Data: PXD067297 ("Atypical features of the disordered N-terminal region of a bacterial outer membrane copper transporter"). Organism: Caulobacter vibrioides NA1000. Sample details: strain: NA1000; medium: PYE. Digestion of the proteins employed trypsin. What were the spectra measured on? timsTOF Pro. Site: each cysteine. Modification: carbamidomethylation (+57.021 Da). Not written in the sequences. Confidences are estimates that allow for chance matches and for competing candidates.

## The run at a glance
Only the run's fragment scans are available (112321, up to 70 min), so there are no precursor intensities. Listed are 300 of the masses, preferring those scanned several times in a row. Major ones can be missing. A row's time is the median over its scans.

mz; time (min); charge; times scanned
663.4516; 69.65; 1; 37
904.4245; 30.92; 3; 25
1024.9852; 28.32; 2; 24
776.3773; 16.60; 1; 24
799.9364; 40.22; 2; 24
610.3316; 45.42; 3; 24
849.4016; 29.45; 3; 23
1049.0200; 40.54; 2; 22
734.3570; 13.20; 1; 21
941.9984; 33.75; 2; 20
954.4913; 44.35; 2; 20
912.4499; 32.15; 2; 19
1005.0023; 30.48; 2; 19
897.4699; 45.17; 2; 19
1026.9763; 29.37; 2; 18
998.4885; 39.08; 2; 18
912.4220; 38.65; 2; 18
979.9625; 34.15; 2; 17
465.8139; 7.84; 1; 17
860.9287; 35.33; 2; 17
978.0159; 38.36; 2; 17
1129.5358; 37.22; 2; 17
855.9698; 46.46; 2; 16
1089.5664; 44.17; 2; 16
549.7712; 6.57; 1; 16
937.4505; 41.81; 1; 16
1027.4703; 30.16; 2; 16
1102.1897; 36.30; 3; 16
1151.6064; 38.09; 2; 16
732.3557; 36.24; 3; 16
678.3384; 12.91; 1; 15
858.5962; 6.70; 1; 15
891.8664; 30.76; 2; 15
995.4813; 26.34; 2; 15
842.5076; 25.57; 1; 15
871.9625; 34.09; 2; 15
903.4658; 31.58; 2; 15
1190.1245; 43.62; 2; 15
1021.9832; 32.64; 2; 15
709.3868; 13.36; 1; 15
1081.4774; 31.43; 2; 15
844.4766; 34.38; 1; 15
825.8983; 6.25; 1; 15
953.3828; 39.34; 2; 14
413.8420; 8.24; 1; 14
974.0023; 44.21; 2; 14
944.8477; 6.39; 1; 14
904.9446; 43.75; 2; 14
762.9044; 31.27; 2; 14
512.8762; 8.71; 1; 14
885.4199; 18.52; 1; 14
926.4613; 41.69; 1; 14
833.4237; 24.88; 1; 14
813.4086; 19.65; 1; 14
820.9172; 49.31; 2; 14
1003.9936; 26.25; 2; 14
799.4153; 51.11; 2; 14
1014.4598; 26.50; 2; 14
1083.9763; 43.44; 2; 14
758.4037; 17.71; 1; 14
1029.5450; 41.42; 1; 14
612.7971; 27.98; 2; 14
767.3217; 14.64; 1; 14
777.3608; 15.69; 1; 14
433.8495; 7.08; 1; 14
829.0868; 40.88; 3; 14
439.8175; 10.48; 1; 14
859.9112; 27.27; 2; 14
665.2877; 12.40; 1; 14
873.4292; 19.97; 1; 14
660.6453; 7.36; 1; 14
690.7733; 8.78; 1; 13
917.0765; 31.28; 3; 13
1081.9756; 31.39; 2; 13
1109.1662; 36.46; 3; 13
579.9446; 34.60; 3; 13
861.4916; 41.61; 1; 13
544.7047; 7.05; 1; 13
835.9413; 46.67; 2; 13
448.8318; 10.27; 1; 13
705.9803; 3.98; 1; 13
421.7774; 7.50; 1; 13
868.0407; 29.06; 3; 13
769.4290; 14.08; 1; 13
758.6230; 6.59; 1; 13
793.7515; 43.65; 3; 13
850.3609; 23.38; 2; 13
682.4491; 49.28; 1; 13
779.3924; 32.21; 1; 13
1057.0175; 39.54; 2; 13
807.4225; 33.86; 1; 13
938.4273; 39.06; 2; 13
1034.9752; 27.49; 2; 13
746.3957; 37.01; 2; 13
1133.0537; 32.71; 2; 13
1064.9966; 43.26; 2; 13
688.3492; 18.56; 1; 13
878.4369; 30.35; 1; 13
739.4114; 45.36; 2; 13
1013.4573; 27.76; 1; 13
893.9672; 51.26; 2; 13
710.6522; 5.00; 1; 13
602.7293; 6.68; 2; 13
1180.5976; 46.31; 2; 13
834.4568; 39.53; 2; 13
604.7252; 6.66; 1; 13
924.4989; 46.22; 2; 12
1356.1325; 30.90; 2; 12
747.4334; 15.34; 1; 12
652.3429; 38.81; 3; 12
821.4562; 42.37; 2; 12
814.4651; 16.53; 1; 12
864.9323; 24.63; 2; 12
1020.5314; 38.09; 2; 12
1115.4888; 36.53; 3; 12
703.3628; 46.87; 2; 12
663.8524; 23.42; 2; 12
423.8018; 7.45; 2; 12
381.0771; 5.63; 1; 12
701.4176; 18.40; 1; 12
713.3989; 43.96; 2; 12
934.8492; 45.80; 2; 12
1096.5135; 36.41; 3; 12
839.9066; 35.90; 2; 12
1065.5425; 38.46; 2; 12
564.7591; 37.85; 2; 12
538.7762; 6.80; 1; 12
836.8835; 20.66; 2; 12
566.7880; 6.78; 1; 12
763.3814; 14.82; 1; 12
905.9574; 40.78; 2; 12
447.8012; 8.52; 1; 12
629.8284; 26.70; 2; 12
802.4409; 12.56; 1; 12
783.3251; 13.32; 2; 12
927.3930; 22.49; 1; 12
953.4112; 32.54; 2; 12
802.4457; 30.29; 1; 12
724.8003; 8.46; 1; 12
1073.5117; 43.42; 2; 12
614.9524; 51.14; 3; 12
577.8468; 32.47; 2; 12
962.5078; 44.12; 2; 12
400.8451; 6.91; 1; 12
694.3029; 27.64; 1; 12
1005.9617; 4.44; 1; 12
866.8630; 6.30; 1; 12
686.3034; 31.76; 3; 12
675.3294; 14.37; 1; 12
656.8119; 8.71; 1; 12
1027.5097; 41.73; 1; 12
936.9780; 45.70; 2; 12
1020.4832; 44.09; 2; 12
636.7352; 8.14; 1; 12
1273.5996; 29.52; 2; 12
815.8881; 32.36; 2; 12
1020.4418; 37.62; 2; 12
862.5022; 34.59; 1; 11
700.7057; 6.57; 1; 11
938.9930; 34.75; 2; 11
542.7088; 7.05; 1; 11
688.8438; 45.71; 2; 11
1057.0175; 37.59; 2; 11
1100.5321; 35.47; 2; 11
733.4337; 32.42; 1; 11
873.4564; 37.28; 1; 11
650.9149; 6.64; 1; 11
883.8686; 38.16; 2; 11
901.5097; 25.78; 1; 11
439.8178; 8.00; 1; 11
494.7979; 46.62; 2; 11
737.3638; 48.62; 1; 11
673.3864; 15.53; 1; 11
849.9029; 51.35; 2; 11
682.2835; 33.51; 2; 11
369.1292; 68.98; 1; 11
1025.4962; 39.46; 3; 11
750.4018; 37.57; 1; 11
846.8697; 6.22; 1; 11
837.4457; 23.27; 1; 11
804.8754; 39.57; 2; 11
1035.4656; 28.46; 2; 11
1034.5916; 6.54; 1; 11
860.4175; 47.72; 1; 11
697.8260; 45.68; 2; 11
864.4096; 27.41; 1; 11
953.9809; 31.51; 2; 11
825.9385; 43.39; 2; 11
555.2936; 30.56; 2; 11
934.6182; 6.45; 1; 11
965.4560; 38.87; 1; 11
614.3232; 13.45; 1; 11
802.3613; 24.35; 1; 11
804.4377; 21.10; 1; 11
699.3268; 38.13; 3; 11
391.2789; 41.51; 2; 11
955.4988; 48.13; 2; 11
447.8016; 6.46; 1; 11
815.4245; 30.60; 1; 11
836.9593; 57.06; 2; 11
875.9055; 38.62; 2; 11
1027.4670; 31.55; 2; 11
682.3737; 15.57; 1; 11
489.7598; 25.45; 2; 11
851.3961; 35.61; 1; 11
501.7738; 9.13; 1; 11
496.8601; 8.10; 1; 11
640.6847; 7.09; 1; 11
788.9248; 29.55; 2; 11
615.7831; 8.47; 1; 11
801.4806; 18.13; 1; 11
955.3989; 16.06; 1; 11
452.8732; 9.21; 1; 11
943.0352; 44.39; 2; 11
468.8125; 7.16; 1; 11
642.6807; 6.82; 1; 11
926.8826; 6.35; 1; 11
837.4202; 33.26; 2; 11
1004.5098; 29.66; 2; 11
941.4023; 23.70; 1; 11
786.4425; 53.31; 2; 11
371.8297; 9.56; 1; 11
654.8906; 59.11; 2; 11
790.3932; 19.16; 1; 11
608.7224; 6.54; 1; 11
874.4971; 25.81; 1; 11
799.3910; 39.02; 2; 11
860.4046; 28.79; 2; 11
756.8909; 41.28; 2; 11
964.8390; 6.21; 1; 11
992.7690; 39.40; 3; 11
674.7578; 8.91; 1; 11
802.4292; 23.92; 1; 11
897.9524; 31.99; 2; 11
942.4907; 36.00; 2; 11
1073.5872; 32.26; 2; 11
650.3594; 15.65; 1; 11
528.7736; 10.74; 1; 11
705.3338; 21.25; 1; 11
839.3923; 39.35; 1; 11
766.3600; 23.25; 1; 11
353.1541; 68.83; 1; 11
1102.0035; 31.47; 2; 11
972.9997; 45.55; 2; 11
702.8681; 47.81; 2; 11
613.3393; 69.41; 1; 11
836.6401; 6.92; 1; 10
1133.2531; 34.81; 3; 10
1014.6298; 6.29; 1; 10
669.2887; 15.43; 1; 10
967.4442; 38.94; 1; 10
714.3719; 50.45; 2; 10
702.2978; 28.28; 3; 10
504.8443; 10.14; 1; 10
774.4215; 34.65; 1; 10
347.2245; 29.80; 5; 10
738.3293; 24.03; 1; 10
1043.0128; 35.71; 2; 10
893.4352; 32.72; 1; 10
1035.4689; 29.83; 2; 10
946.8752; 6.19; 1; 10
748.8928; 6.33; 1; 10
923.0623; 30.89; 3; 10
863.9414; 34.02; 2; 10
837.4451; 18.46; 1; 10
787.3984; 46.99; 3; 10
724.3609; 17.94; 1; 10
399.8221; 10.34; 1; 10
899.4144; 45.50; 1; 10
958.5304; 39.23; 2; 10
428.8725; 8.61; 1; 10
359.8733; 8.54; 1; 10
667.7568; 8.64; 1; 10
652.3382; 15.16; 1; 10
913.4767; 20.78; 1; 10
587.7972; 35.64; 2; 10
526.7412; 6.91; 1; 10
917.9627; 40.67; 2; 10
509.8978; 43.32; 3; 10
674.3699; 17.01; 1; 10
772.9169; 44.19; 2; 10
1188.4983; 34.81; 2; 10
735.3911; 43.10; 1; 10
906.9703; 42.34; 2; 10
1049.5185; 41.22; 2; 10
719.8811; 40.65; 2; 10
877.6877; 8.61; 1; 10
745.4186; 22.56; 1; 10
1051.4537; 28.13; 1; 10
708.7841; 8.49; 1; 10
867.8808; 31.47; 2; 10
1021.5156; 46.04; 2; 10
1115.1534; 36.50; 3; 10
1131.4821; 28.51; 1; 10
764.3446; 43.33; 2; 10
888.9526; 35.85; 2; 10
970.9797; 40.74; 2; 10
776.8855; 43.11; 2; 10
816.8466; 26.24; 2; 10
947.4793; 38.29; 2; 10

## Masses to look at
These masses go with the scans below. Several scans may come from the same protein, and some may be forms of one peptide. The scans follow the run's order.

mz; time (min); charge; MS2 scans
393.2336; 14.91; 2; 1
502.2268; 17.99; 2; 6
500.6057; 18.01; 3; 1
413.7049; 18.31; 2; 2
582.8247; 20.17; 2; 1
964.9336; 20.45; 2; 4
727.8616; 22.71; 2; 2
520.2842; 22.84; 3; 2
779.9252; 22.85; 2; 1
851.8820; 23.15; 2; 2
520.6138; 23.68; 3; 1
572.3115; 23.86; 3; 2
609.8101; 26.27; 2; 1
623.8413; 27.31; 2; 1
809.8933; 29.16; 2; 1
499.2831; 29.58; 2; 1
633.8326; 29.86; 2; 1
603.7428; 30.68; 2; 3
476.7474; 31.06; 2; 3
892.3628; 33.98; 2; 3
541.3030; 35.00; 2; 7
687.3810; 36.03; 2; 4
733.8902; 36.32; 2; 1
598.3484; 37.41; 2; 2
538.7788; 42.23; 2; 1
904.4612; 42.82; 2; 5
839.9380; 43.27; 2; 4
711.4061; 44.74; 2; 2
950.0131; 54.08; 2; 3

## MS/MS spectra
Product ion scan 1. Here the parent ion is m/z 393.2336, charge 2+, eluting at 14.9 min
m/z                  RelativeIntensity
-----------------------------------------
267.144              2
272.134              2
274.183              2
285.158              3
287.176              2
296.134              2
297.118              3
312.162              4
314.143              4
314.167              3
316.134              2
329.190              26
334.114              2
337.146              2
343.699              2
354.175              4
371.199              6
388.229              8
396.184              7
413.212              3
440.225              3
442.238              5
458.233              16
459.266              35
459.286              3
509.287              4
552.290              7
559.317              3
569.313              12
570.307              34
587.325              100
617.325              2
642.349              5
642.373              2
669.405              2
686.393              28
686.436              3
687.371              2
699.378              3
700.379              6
Likeliest peptide: VVQANVR - very high
Assigned peaks:
274.183  y2 +VR
388.229  y3 +N
459.266  y4 +A
587.325  y5 +Q
686.393  y6 +V
343.699  y6 2+
371.199  y3-NH3
442.238  y4-NH3
285.158  int ANV
314.143  int QAN
413.212  int VQAN

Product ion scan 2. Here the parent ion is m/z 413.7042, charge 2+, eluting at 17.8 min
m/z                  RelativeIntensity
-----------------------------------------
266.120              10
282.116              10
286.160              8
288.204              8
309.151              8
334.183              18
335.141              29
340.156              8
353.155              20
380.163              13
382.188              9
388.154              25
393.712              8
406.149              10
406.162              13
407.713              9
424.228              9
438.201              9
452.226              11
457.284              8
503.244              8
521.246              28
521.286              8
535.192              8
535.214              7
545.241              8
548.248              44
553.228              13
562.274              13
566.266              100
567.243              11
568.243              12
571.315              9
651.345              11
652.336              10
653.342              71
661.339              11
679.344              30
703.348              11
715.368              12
Likeliest peptide: AGHSVNLE - high
Assigned peaks:
266.120  b3 +AGH
353.155  b4 +S
452.226  b5 +V
566.266  b6 +N
679.344  b7 +L
335.141  b4-H2O
548.248  b6-H2O
661.339  b7-H2O
424.228  a5
282.116  int GHS

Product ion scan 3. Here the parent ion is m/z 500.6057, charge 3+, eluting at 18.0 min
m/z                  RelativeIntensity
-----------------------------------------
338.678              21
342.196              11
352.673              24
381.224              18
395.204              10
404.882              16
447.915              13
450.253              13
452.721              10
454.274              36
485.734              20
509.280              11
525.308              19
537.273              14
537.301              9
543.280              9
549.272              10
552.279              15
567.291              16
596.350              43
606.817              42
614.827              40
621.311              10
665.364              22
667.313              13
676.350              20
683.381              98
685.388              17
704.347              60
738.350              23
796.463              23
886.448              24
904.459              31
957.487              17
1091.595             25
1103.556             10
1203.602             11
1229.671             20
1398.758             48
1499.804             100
Likeliest peptide: TGLHTGHLSAAGHLK - very high
Assigned peaks:
454.274  y4
525.308  y5 +A
596.350  y6 +A
683.381  y7 +S
342.196  y7 2+
796.463  y8 +L
1091.595  y11 +TGH
614.827  y12 2+ +H
447.915  y13 3+ +L
1398.758  y14 +G
567.291  b6
704.347  b7 +H
352.673  b7 2+
904.459  b9 +LS
1103.556  b12 +AAG
552.279  b12 2+
665.364  y7-H2O
537.301  y11-H2O 2+
549.272  b6-H2O
886.448  b9-H2O
957.487  b10-H2O
543.280  b12-H2O 2+
676.350  a7
1499.804  prec
395.204  int GHLS

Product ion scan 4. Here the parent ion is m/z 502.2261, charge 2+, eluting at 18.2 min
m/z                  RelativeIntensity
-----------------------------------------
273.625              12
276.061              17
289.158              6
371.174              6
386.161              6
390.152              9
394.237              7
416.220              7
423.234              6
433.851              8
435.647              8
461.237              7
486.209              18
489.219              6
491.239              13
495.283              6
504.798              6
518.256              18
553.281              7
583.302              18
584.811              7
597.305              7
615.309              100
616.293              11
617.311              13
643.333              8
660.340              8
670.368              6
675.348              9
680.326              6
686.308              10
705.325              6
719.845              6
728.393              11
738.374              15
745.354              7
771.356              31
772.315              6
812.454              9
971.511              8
Likeliest peptide: CDIPGADAGK - high
Assigned peaks:
461.237  y5
518.256  y6 +G
615.309  y7 +P
728.393  y8 +I
276.061  b2 +CD
486.209  b4 +IP
597.305  y7-H2O

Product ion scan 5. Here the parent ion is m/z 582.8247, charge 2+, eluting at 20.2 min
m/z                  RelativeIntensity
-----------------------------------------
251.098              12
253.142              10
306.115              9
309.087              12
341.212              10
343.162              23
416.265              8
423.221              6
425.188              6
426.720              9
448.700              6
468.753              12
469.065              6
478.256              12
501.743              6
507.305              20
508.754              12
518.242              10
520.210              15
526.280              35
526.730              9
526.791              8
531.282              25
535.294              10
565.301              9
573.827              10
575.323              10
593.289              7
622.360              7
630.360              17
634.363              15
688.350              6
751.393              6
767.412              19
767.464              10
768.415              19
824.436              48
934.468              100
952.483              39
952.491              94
Likeliest peptide: LVQGHVDGLAR - very high
Assigned peaks:
416.265  y4
531.282  y5 +D
630.360  y6 +V
767.412  y7 +H
824.436  y8 +G
952.491  y9 +Q
526.280  y10 2+ +V
341.212  b3 +LVQ
535.294  b5 +GH
634.363  b6 +V
934.468  y9-H2O
573.827  prec-H2O 2+

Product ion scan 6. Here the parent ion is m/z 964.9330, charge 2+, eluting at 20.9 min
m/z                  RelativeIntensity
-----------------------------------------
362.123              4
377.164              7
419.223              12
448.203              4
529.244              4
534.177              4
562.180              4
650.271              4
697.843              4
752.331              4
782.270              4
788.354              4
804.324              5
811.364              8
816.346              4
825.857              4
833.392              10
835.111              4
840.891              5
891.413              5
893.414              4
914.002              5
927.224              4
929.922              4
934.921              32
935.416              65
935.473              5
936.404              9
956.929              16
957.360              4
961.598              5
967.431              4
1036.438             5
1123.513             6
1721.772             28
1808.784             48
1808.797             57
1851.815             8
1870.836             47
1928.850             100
Likeliest peptide: none found

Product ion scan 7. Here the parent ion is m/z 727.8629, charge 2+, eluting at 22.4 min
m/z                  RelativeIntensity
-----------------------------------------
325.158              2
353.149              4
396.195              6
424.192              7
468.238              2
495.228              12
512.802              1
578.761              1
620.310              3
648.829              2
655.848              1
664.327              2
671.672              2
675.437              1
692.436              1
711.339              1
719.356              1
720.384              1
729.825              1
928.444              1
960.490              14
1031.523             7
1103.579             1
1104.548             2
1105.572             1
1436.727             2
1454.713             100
Likeliest peptide: SAGHAAPSLSCGALR - high
Assigned peaks:
960.490  y9
1031.523  y10 +A
620.310  y12 2+ +HA
648.829  y13 2+ +G
353.149  b4
424.192  b5 +A
495.228  b6 +A
325.158  a4
396.195  a5
1454.713  prec

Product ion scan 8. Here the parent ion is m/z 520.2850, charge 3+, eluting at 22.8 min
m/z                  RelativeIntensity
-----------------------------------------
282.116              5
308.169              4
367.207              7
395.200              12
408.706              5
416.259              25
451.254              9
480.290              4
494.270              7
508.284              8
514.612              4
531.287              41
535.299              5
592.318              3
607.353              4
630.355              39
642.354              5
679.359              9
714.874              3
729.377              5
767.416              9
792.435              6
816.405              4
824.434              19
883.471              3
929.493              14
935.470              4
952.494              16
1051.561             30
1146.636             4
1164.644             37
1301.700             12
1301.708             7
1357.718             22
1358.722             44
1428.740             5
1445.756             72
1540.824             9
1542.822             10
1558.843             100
Against scan 5, the neutral mass is about 394.20 Da heavier. The peaks in common include scan 5's y4, y5, y6, y7, y8 and y9. Shifted by that mass: that scan's b5 to 929.493 (b9 here).
Likeliest peptide: LSGHLVQGHVDGLAR - very high
Assigned peaks:
416.259  y4
531.287  y5 +D
630.355  y6 +V
767.416  y7 +H
824.434  y8 +G
952.494  y9 +Q
1051.561  y10 +V
1164.644  y11 +L
1301.708  y12 +H
1358.722  y13 +G
1445.756  y14 +S
395.200  b4
508.284  b5 +L
607.353  b6 +V
792.435  b8 +QG
929.493  b9 +H
935.470  y9-NH3
1146.636  y11-H2O
642.354  y12-H2O 2+
1428.740  y14-NH3
714.874  y14-NH3 2+
367.207  a4
480.290  a5
514.612  prec-NH3 3+
1558.843  prec
282.116  int SGH
308.169  int GHL

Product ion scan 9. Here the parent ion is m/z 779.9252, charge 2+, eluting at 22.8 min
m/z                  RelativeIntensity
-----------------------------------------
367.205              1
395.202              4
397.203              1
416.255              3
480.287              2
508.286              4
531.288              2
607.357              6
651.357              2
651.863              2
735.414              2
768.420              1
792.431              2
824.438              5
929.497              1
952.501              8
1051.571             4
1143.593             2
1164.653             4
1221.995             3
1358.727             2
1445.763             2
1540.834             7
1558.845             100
The same neutral mass as scan 8, in a different charge state and at about the same time. The peaks in common include scan 8's b9, y5, y8, y9, y10, y11, y13 and y14.
Likeliest peptide: LSGHLVQGHVDGLAR - very high
Assigned peaks:
531.288  y5
824.438  y8 +GHV
952.501  y9 +Q
1051.571  y10 +V
1164.653  y11 +L
651.357  y12 2+ +H
1358.727  y13 +G
1445.763  y14 +S
395.202  b4
508.286  b5 +L
607.357  b6 +V
735.414  b7 +Q
792.431  b8 +G
929.497  b9 +H
1143.593  b11 +VD
1558.845  prec
651.863  y12 2+ 13C

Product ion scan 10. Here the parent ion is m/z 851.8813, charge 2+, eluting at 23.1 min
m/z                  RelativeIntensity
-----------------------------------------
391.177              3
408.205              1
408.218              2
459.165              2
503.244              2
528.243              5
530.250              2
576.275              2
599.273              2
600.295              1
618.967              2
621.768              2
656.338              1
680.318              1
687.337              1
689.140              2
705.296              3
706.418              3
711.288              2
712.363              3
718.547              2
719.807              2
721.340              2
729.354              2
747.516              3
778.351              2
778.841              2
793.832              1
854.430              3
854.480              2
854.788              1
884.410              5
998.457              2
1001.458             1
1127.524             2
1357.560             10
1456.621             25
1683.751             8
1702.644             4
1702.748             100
Likeliest peptide: FVVDDENGDLAHKDE - very high
Assigned peaks:
391.177  y3 +KDE
528.243  y4 +H
599.273  y5 +A
712.363  y6 +L
884.410  y8 +GD
998.457  y9 +N
621.768  y11 2+ +DE
1357.560  y12 +D
1456.621  y13 +V
576.275  b5
705.296  b6 +E
778.351  b14 2+
719.807  y13-H2O 2+
1702.748  prec

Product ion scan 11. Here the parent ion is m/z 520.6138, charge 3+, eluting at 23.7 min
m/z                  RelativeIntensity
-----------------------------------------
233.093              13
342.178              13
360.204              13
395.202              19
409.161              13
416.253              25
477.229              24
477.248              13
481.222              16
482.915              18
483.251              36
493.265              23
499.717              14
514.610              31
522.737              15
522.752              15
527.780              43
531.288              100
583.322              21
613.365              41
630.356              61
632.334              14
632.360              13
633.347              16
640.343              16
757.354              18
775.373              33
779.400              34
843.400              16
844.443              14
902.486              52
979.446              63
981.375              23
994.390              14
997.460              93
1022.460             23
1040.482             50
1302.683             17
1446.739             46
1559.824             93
Relative to scan 9, the neutral mass is about 0.98 Da heavier. Recurring here: that scan's b4 and y5. Moved by the same mass: scan 9's y14 to 1446.739.
Likeliest peptide: LSGHLVQ[Deamidated]GHVDGLAR - moderate
Assigned peaks:
531.288  y5
630.356  y6 +V
477.248  y9 2+ +Q[Deamidated]GH
583.322  y11 2+ +LV
1302.683  y12 +H
1446.739  y14 +SG
482.915  y14 3+
395.202  b4
514.610  prec-H2O 3+
1559.824  prec

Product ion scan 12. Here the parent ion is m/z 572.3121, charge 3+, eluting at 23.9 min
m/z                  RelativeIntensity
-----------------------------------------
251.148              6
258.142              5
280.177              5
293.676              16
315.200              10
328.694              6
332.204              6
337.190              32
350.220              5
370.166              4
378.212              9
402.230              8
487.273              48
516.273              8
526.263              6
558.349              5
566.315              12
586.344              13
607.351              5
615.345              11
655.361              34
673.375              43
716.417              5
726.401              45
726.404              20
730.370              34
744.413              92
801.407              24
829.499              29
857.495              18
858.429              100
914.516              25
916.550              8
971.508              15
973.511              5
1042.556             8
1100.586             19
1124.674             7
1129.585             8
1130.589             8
Likeliest peptide: HLVHVSAIGADVNSPAK - very high
Assigned peaks:
315.200  y3 +PAK
402.230  y4 +S
516.273  y5 +N
615.345  y6 +V
730.370  y7 +D
801.407  y8 +A
858.429  y9 +G
971.508  y10 +I
1042.556  y11 +A
1129.585  y12 +S
251.148  b2 +HL
350.220  b3 +V
487.273  b4 +H
586.344  b5 +V
293.676  b5 2+
673.375  b6 +S
337.190  b6 2+
744.413  b7 +A
857.495  b8 +I
914.516  b9 +G
1100.586  b11 +AD
332.204  b3-H2O
655.361  b6-H2O
726.404  b7-H2O
558.349  a5
716.417  a7
829.499  a8
566.315  prec-H2O 3+
258.142  int VSA
1130.589  y12 13C

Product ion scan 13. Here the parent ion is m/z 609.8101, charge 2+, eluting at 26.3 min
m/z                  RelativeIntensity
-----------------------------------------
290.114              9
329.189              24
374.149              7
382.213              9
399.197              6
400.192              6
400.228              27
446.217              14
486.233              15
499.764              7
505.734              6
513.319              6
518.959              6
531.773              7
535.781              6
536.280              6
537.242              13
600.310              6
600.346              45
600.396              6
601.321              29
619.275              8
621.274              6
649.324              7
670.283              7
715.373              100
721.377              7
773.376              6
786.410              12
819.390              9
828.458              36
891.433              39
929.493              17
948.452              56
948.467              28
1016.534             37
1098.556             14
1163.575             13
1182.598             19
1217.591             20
Likeliest peptide: MASTIDSIAPGR - very high
Assigned peaks:
329.189  y3 +PGR
400.228  y4 +A
513.319  y5 +I
600.346  y6 +S
715.373  y7 +D
828.458  y8 +I
929.493  y9 +T
1016.534  y10 +S
290.114  b3 +MAS
619.275  b6 +TID
819.390  b8 +SI
499.764  y10-H2O 2+
535.781  y11-NH3 2+
486.233  b5-H2O
536.280  y11-NH3 2+ 13C

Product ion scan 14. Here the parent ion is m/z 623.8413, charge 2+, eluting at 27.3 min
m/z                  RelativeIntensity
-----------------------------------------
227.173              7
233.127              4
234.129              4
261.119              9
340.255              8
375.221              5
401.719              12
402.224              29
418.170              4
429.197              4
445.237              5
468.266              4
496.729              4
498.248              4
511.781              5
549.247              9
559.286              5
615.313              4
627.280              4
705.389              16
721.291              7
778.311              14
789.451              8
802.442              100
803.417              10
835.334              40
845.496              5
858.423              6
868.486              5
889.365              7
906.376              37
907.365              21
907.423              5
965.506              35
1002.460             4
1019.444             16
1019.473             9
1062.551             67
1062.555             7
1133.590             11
Likeliest peptide: LAPYPGTTLGTR - high
Assigned peaks:
705.389  y7
802.442  y8 +P
401.719  y8 2+
965.506  y9 +Y
1062.555  y10 +P
1133.590  y11 +A
445.237  b4

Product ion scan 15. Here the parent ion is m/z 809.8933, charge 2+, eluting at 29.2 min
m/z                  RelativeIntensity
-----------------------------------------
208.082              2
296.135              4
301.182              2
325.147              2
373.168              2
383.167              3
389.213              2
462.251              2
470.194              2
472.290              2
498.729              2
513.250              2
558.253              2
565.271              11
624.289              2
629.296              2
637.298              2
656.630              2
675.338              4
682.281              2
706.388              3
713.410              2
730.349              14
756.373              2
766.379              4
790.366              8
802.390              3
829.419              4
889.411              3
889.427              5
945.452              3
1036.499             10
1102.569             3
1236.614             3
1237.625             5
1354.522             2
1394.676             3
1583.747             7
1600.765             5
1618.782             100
Likeliest peptide: SHASSLFVDVNTDAR - very high
Assigned peaks:
675.338  y6
790.366  y7 +D
889.427  y8 +V
1036.499  y9 +F
1236.614  y11 +SL
1394.676  y13 +AS
766.379  y14 2+ +H
296.135  b3 +SHA
383.167  b4 +S
470.194  b5 +S
730.349  b7 +LF
829.419  b8 +V
558.253  y5-H2O
565.271  b6-H2O
513.250  b10-H2O 2+
1618.782  prec

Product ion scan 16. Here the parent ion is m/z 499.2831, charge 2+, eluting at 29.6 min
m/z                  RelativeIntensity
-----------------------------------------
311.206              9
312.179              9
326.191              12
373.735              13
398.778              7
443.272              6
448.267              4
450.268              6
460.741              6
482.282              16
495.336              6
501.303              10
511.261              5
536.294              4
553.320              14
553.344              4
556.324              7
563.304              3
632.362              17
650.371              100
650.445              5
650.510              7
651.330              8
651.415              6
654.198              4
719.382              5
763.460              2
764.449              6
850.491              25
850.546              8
Likeliest peptide: FSLPAGLHR - very high
Assigned peaks:
312.179  y2 +HR
482.282  y4 +GL
553.320  y5 +A
650.371  y6 +P
763.460  y7 +L
850.491  y8 +S
536.294  y5-NH3

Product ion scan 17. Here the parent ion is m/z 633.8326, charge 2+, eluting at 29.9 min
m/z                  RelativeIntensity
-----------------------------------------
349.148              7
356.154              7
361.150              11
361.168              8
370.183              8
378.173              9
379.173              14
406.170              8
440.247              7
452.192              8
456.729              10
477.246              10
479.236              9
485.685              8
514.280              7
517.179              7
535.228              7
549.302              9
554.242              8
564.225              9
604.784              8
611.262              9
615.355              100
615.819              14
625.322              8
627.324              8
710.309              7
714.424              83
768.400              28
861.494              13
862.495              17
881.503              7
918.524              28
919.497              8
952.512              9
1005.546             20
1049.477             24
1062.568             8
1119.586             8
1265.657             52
Likeliest peptide: FGGSGFVGGQVVR - very high
Assigned peaks:
615.355  y6
714.424  y7 +V
861.494  y8 +F
918.524  y9 +G
1005.546  y10 +S
1062.568  y11 +G
1119.586  y12 +G
349.148  b4
406.170  b5 +G
535.228  b6-H2O
625.322  prec-NH3 2+

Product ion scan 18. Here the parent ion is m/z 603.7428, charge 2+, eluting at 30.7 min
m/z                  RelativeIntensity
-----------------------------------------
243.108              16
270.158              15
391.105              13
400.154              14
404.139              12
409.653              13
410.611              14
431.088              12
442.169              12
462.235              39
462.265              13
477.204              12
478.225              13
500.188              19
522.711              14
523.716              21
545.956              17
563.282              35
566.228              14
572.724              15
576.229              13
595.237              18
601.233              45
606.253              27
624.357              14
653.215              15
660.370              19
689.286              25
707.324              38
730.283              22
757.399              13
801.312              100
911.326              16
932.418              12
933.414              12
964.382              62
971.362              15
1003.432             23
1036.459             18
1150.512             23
Likeliest peptide: no reliable match

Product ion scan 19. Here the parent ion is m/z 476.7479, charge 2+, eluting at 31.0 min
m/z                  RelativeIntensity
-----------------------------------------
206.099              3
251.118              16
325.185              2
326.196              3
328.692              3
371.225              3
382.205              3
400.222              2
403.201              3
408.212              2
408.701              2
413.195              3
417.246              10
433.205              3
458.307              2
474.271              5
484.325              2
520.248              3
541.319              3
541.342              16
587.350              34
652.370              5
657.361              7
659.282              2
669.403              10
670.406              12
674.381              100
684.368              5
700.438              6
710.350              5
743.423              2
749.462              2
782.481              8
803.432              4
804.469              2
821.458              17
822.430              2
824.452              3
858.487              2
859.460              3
Likeliest peptide: MFSGIIER - very high
Assigned peaks:
417.246  y3 +IER
587.350  y5 +GI
674.381  y6 +S
821.458  y7 +F
400.222  y3-NH3
657.361  y6-NH3
328.692  y6-H2O 2+
803.432  y7-H2O
251.118  a2

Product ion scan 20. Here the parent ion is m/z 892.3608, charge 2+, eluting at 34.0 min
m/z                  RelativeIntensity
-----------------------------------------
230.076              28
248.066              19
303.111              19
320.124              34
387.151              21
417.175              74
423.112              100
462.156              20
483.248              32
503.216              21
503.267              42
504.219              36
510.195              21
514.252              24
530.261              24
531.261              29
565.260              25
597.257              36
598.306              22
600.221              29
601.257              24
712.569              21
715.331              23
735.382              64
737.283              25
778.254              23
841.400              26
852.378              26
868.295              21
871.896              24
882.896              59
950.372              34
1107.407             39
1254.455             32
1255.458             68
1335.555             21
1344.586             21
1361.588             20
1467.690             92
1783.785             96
Likeliest peptide: STMPIPSDSMQSVCDE - moderate
Assigned peaks:
423.112  y3 +CDE
737.283  y6 +QSV
868.295  y7 +M
1254.455  y11
320.124  b3 +STM
417.175  b4 +P
530.261  b5 +I
1361.588  b13
1344.586  b13-NH3

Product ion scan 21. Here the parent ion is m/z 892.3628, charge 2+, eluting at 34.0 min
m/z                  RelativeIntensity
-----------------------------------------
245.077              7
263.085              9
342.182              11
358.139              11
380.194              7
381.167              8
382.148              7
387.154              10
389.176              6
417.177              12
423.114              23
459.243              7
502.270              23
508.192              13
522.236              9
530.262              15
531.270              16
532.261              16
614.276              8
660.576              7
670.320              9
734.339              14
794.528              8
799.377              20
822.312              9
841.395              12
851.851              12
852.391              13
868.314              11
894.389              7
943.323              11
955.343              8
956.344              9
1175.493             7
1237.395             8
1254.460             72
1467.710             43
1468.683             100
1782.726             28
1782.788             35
Likeliest peptide: STMPIPSDSMQSVCDE - high
Assigned peaks:
263.085  y2 +DE
423.114  y3 +C
868.314  y7
955.343  y8 +S
1254.460  y11 +PSD
417.177  b4
530.262  b5 +I
1175.493  b11
245.077  y2-H2O
342.182  int MPI

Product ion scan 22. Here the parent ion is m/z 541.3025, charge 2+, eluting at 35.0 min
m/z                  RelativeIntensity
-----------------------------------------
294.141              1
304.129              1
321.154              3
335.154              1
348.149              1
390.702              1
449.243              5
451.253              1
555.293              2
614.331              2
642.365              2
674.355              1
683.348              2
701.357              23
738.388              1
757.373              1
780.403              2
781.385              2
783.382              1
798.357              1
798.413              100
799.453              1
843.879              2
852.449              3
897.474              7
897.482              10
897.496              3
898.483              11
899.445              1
Likeliest peptide: AIVPSYLYR - very high
Assigned peaks:
614.331  y4
701.357  y5 +S
798.413  y6 +P
897.482  y7 +V
449.243  y7 2+
321.154  y2-NH3
683.348  y5-H2O
780.403  y6-H2O
781.385  y6-NH3
390.702  y6-H2O 2+
898.483  y7 13C

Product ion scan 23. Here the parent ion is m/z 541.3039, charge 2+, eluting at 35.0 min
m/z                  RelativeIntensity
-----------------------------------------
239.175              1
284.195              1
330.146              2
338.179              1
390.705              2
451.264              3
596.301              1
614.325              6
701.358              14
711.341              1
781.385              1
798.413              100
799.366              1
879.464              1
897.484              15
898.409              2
The same precursor as scan 22 and at about the same time. Shared peaks include that scan's y4, y5, y6 and y7.
Likeliest peptide: AIVPSYLYR - very high
Assigned peaks:
338.179  y2 +YR
451.264  y3 +L
614.325  y4 +Y
701.358  y5 +S
798.413  y6 +P
897.484  y7 +V
284.195  b3 +AIV
781.385  y6-NH3
390.705  y6-H2O 2+
879.464  y7-H2O

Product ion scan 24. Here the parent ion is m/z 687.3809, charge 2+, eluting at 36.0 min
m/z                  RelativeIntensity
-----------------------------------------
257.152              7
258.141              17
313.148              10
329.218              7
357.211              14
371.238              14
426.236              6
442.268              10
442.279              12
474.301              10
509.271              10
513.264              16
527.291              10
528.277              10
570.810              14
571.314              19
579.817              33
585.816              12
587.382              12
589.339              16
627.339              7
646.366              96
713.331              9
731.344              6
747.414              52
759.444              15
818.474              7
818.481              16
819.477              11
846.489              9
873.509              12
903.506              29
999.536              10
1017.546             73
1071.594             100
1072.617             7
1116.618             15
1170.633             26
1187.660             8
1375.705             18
Likeliest peptide: SVAVNGVCLTVVR - very high
Assigned peaks:
474.301  y4
587.382  y5 +L
747.414  y6 +C
846.489  y7 +V
903.506  y8 +G
1017.546  y9 +N
509.271  y9 2+
1116.618  y10 +V
1187.660  y11 +A
258.141  b3 +SVA
357.211  b4 +V
528.277  b6 +NG
627.339  b7 +V
999.536  y9-H2O
1170.633  y11-NH3
585.816  y11-NH3 2+
329.218  a4

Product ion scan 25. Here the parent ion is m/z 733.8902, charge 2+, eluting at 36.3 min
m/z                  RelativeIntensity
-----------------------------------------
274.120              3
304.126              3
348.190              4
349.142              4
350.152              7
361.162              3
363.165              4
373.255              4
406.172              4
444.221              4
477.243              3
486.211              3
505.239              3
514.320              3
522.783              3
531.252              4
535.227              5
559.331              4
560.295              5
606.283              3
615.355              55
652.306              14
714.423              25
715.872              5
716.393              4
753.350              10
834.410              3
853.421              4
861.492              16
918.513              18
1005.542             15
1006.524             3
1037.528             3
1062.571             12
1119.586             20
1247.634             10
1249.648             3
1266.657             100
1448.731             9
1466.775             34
Compared with scan 17, this peptide measures about 200.12 Da heavier. The peaks in common include that scan's y6, y7, y8, y9, y10, y11 and y12. Shifted by that mass: scan 17's b5 to 606.283 (b7 here).
Likeliest peptide: TVFGGSGFVGGQVVR - very high
Assigned peaks:
373.255  y3 +VVR
615.355  y6 +GGQ
714.423  y7 +V
861.492  y8 +F
918.513  y9 +G
1005.542  y10 +S
1062.571  y11 +G
1119.586  y12 +G
560.295  y12 2+
1266.657  y13 +F
348.190  b3 +TVF
606.283  b7
753.350  b8 +F
522.783  y11-H2O 2+
444.221  b5-H2O
531.252  b6-H2O
834.410  b9-H2O
1466.775  prec

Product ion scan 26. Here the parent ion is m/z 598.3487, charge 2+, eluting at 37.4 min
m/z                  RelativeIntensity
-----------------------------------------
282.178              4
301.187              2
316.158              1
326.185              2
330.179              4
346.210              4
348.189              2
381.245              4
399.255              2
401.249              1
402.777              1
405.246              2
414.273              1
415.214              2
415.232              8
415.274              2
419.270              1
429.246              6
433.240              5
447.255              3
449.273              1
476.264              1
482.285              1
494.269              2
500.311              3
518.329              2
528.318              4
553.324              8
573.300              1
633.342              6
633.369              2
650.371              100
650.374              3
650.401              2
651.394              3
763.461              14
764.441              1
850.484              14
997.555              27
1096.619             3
Against scan 16, this peptide measures about 198.13 Da heavier. Shared peaks include scan 16's y4, y5, y6, y7 and y8.
Likeliest peptide: VVFSLPAGLHR - very high
Assigned peaks:
482.285  y4
553.324  y5 +A
650.374  y6 +P
763.461  y7 +L
850.484  y8 +S
997.555  y9 +F
1096.619  y10 +V
346.210  b3 +VVF
433.240  b4 +S
633.342  y6-NH3
415.232  b4-H2O
528.318  b5-H2O
405.246  a4
282.178  int LPA
330.179  int FSL-H2O
348.189  int FSL

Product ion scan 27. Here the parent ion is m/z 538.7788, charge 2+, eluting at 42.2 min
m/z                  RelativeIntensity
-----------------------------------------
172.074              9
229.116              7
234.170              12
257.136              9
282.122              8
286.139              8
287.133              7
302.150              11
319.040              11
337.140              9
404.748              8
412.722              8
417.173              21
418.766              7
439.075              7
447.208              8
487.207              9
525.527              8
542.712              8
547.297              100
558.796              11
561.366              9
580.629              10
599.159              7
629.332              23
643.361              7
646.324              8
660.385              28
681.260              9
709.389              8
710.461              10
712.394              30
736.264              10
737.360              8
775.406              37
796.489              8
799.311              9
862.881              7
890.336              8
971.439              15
Likeliest peptide: GMIDLPAGFR - high
Assigned peaks:
547.297  y5
660.385  y6 +L
775.406  y7 +D
302.150  b3 +GMI
417.173  b4 +D
643.361  y6-NH3
737.360  b8-H2O

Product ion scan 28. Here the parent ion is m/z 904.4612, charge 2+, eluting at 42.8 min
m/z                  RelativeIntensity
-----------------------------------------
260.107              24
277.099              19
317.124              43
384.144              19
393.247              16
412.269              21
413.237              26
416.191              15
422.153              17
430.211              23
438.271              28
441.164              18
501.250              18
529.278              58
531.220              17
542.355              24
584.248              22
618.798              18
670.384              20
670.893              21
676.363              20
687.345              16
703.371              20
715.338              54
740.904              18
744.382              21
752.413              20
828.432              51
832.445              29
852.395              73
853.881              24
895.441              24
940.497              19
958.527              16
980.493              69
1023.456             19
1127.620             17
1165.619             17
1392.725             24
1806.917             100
Likeliest peptide: VGCVIDAIKPTLTYEE - high
Assigned peaks:
277.099  y2 +EE
852.395  y7
980.493  y8 +K
1392.725  y12
317.124  b3 +VGC
416.191  b4 +V
529.278  b5 +I
715.338  b7 +DA
828.432  b8 +I
422.153  y3-H2O
676.363  b13-NH3 2+
687.345  a7
895.441  prec-H2O 2+
260.107  int CV
413.237  int IDAI
430.211  int GCVI

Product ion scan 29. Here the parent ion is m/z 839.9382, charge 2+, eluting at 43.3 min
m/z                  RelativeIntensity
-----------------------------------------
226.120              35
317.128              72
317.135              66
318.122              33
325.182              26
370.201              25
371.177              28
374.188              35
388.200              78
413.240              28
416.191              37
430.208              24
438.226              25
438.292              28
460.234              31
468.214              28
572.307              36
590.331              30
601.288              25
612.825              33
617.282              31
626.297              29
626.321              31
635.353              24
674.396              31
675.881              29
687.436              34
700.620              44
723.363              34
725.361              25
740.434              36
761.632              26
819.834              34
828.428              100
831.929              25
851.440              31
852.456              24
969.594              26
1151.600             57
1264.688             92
Relative to scan 28, this peptide measures about 129.05 Da lighter. The peaks in common include that scan's b3, b4 and b8. Shifted by that mass: scan 28's y7 to 723.363 (y6 here), y8 to 851.440 (y7 here).
Likeliest peptide: VGCVIDAIKPTLTYE - low
Assigned peaks:
626.297  y5
723.363  y6 +P
851.440  y7 +K
317.128  b3 +VGC
416.191  b4 +V
828.428  b8
675.881  b13-H2O 2+
388.200  a4
413.240  int IDAI
430.208  int GCVI

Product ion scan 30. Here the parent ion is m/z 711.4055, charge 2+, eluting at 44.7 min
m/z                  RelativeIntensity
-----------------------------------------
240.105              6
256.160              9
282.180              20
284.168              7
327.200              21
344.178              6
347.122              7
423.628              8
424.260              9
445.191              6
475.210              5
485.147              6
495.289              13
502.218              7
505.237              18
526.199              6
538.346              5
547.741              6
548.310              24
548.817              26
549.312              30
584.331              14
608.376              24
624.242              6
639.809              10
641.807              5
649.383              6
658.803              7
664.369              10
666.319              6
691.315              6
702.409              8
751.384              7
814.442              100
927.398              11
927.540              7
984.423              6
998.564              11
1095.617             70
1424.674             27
Likeliest peptide: AALAPALPLVGGDTR - high
Assigned peaks:
505.237  y5
814.442  y8 +PLV
927.540  y9 +L
998.564  y10 +A
1095.617  y11 +P
548.310  y11 2+
327.200  b4
424.260  b5 +P
495.289  b6 +A
608.376  b7 +L
702.409  prec-H2O 2+
282.180  int LAP

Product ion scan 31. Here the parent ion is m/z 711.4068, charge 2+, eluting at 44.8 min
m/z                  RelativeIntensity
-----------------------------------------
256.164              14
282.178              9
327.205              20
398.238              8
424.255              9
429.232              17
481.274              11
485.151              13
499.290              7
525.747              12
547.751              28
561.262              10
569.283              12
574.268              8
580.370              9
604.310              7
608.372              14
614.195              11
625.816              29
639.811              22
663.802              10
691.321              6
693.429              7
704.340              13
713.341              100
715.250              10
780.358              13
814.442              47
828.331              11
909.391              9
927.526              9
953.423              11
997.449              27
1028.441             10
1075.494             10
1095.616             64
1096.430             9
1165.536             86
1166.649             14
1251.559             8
The same precursor as scan 30 and at about the same time. Shared peaks include scan 30's b4, b5, b7, y8, y9 and y11.
Likeliest peptide: AALAPALPLVGGDTR - high
Assigned peaks:
604.310  y6
814.442  y8 +PL
927.526  y9 +L
1095.616  y11 +PA
1166.649  y12 +A
256.164  b3 +AAL
327.205  b4 +A
424.255  b5 +P
608.372  b7 +AL

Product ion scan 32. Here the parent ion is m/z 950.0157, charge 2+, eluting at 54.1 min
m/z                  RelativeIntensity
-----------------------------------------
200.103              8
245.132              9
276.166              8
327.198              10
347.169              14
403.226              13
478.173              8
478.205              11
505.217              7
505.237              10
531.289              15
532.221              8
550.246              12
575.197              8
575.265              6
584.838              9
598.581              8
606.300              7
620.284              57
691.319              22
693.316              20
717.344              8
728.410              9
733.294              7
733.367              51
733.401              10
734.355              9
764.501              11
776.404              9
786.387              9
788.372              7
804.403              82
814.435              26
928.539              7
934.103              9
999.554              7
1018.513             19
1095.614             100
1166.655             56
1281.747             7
Relative to scan 31, this peptide measures about 477.22 Da heavier. Recurring here: that scan's y8, y11 and y12. Shifted by that mass: scan 31's b3 to 733.367 (b7 here).
Likeliest peptide: FAQMAALAPALPLVGGDTR - high
Assigned peaks:
276.166  y2 +TR
505.237  y5 +GGD
814.435  y8 +PLV
1095.614  y11 +PAL
1166.655  y12 +A
347.169  b3 +FAQ
478.205  b4 +M
620.284  b6 +AA
733.367  b7 +L
804.403  b8 +A
532.221  b5-NH3
786.387  b8-H2O
776.404  a8
200.103  int AQ

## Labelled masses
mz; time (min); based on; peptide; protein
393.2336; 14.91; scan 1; VVQANVR; NADH-ubiquinone oxidoreductase subunit (A0A0H3CCA7)
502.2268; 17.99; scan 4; CDIPGADAGK; Zn-dependent hydrolase, glyoxalase II family (A0A0H3C6Y7)
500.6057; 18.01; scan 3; TGLHTGHLSAAGHLK; Zn-dependent hydrolase, glyoxalase II family (A0A0H3C6Y7)
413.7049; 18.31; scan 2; AGHSVNLE; Riboflavin synthase (A0A0H3C6P4)
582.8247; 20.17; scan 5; LVQGHVDGLAR; Riboflavin synthase (A0A0H3C6P4)
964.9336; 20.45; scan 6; not assigned; -
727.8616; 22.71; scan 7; SAGHAAPSLSCGALR; Two-component response regulator (A0A0H3CBM5)
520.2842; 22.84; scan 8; LSGHLVQGHVDGLAR; Riboflavin synthase (A0A0H3C6P4)
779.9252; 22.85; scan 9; LSGHLVQGHVDGLAR; Riboflavin synthase (A0A0H3C6P4)
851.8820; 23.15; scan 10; FVVDDENGDLAHKDE; bamF
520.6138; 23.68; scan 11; LSGHLVQ[Deamidated]GHVDGLAR (uncertain); Riboflavin synthase (A0A0H3C6P4), if the peptide is right
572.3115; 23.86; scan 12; HLVHVSAIGADVNSPAK; NADH-ubiquinone oxidoreductase subunit (A0A0H3CCA7)
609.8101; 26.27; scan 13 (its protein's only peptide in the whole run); MASTIDSIAPGR; rutA (rests on one peptide)
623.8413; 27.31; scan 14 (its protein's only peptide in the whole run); LAPYPGTTLGTR; DUF2199 domain-containing protein (A0A0H3CBZ4) (rests on one peptide)
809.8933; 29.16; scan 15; SHASSLFVDVNTDAR; Uncharacterized protein (A0A0H3C6A8)
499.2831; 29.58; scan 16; FSLPAGLHR; Riboflavin synthase (A0A0H3C6P4)
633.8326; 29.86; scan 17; FGGSGFVGGQVVR; NADH-ubiquinone oxidoreductase subunit (A0A0H3CCA7)
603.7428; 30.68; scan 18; not assigned; -
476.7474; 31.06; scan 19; MFSGIIER; Riboflavin synthase (A0A0H3C6P4)
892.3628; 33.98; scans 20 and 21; STMPIPSDSMQSVCDE; Uncharacterized protein (A0A0H3C6A8)
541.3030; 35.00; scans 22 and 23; AIVPSYLYR; NADH-ubiquinone oxidoreductase subunit (A0A0H3CCA7)
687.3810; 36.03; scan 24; SVAVNGVCLTVVR; Riboflavin synthase (A0A0H3C6P4)
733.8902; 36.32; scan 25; TVFGGSGFVGGQVVR; NADH-ubiquinone oxidoreductase subunit (A0A0H3CCA7)
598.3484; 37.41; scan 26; VVFSLPAGLHR; Riboflavin synthase (A0A0H3C6P4)
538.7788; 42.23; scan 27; GMIDLPAGFR; dTDP-glucose 4,6-dehydratase (A0A0H3C7C2)
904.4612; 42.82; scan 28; VGCVIDAIKPTLTYEE; Uncharacterized protein (A0A0H3C6A8)
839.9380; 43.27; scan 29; VGCVIDAIKPTLTYE (uncertain); Uncharacterized protein (A0A0H3C6A8), if the peptide is right
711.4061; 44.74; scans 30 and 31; AALAPALPLVGGDTR; NADH-ubiquinone oxidoreductase subunit (A0A0H3CCA7)
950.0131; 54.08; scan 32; FAQMAALAPALPLVGGDTR; NADH-ubiquinone oxidoreductase subunit (A0A0H3CCA7)

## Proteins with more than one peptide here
- Scans 1, 12, 17, 22, 23, 25, 30, 31 and 32: 7 peptides of NADH-ubiquinone oxidoreductase subunit (CCNA_03718, A0A0H3CCA7). These scans cover residues 6-20, 53-59, 111-127, 165-183 and 296-304 of its 319 residues.
- Scans 2, 5, 8, 9, 16, 19, 24 and 26: 7 peptides of Riboflavin synthase (CCNA_00930, A0A0H3C6P4). These scans cover residues 1-8, 39-51, 77-84, 93-107 and 120-130 of its 205 residues. Scan 11 may belong here too.
- Scans 3 and 4: 2 peptides of Zn-dependent hydrolase, glyoxalase II family (CCNA_00483, A0A0H3C6Y7). These scans cover residues 70-84 and 174-183 of its 281 residues.
- Scans 15, 21 and 28: 3 peptides of Uncharacterized protein (CCNA_01026, A0A0H3C6A8). These scans cover residues 108-123 and 192-222 of its 239 residues. Scans 20 and 29 may belong here too.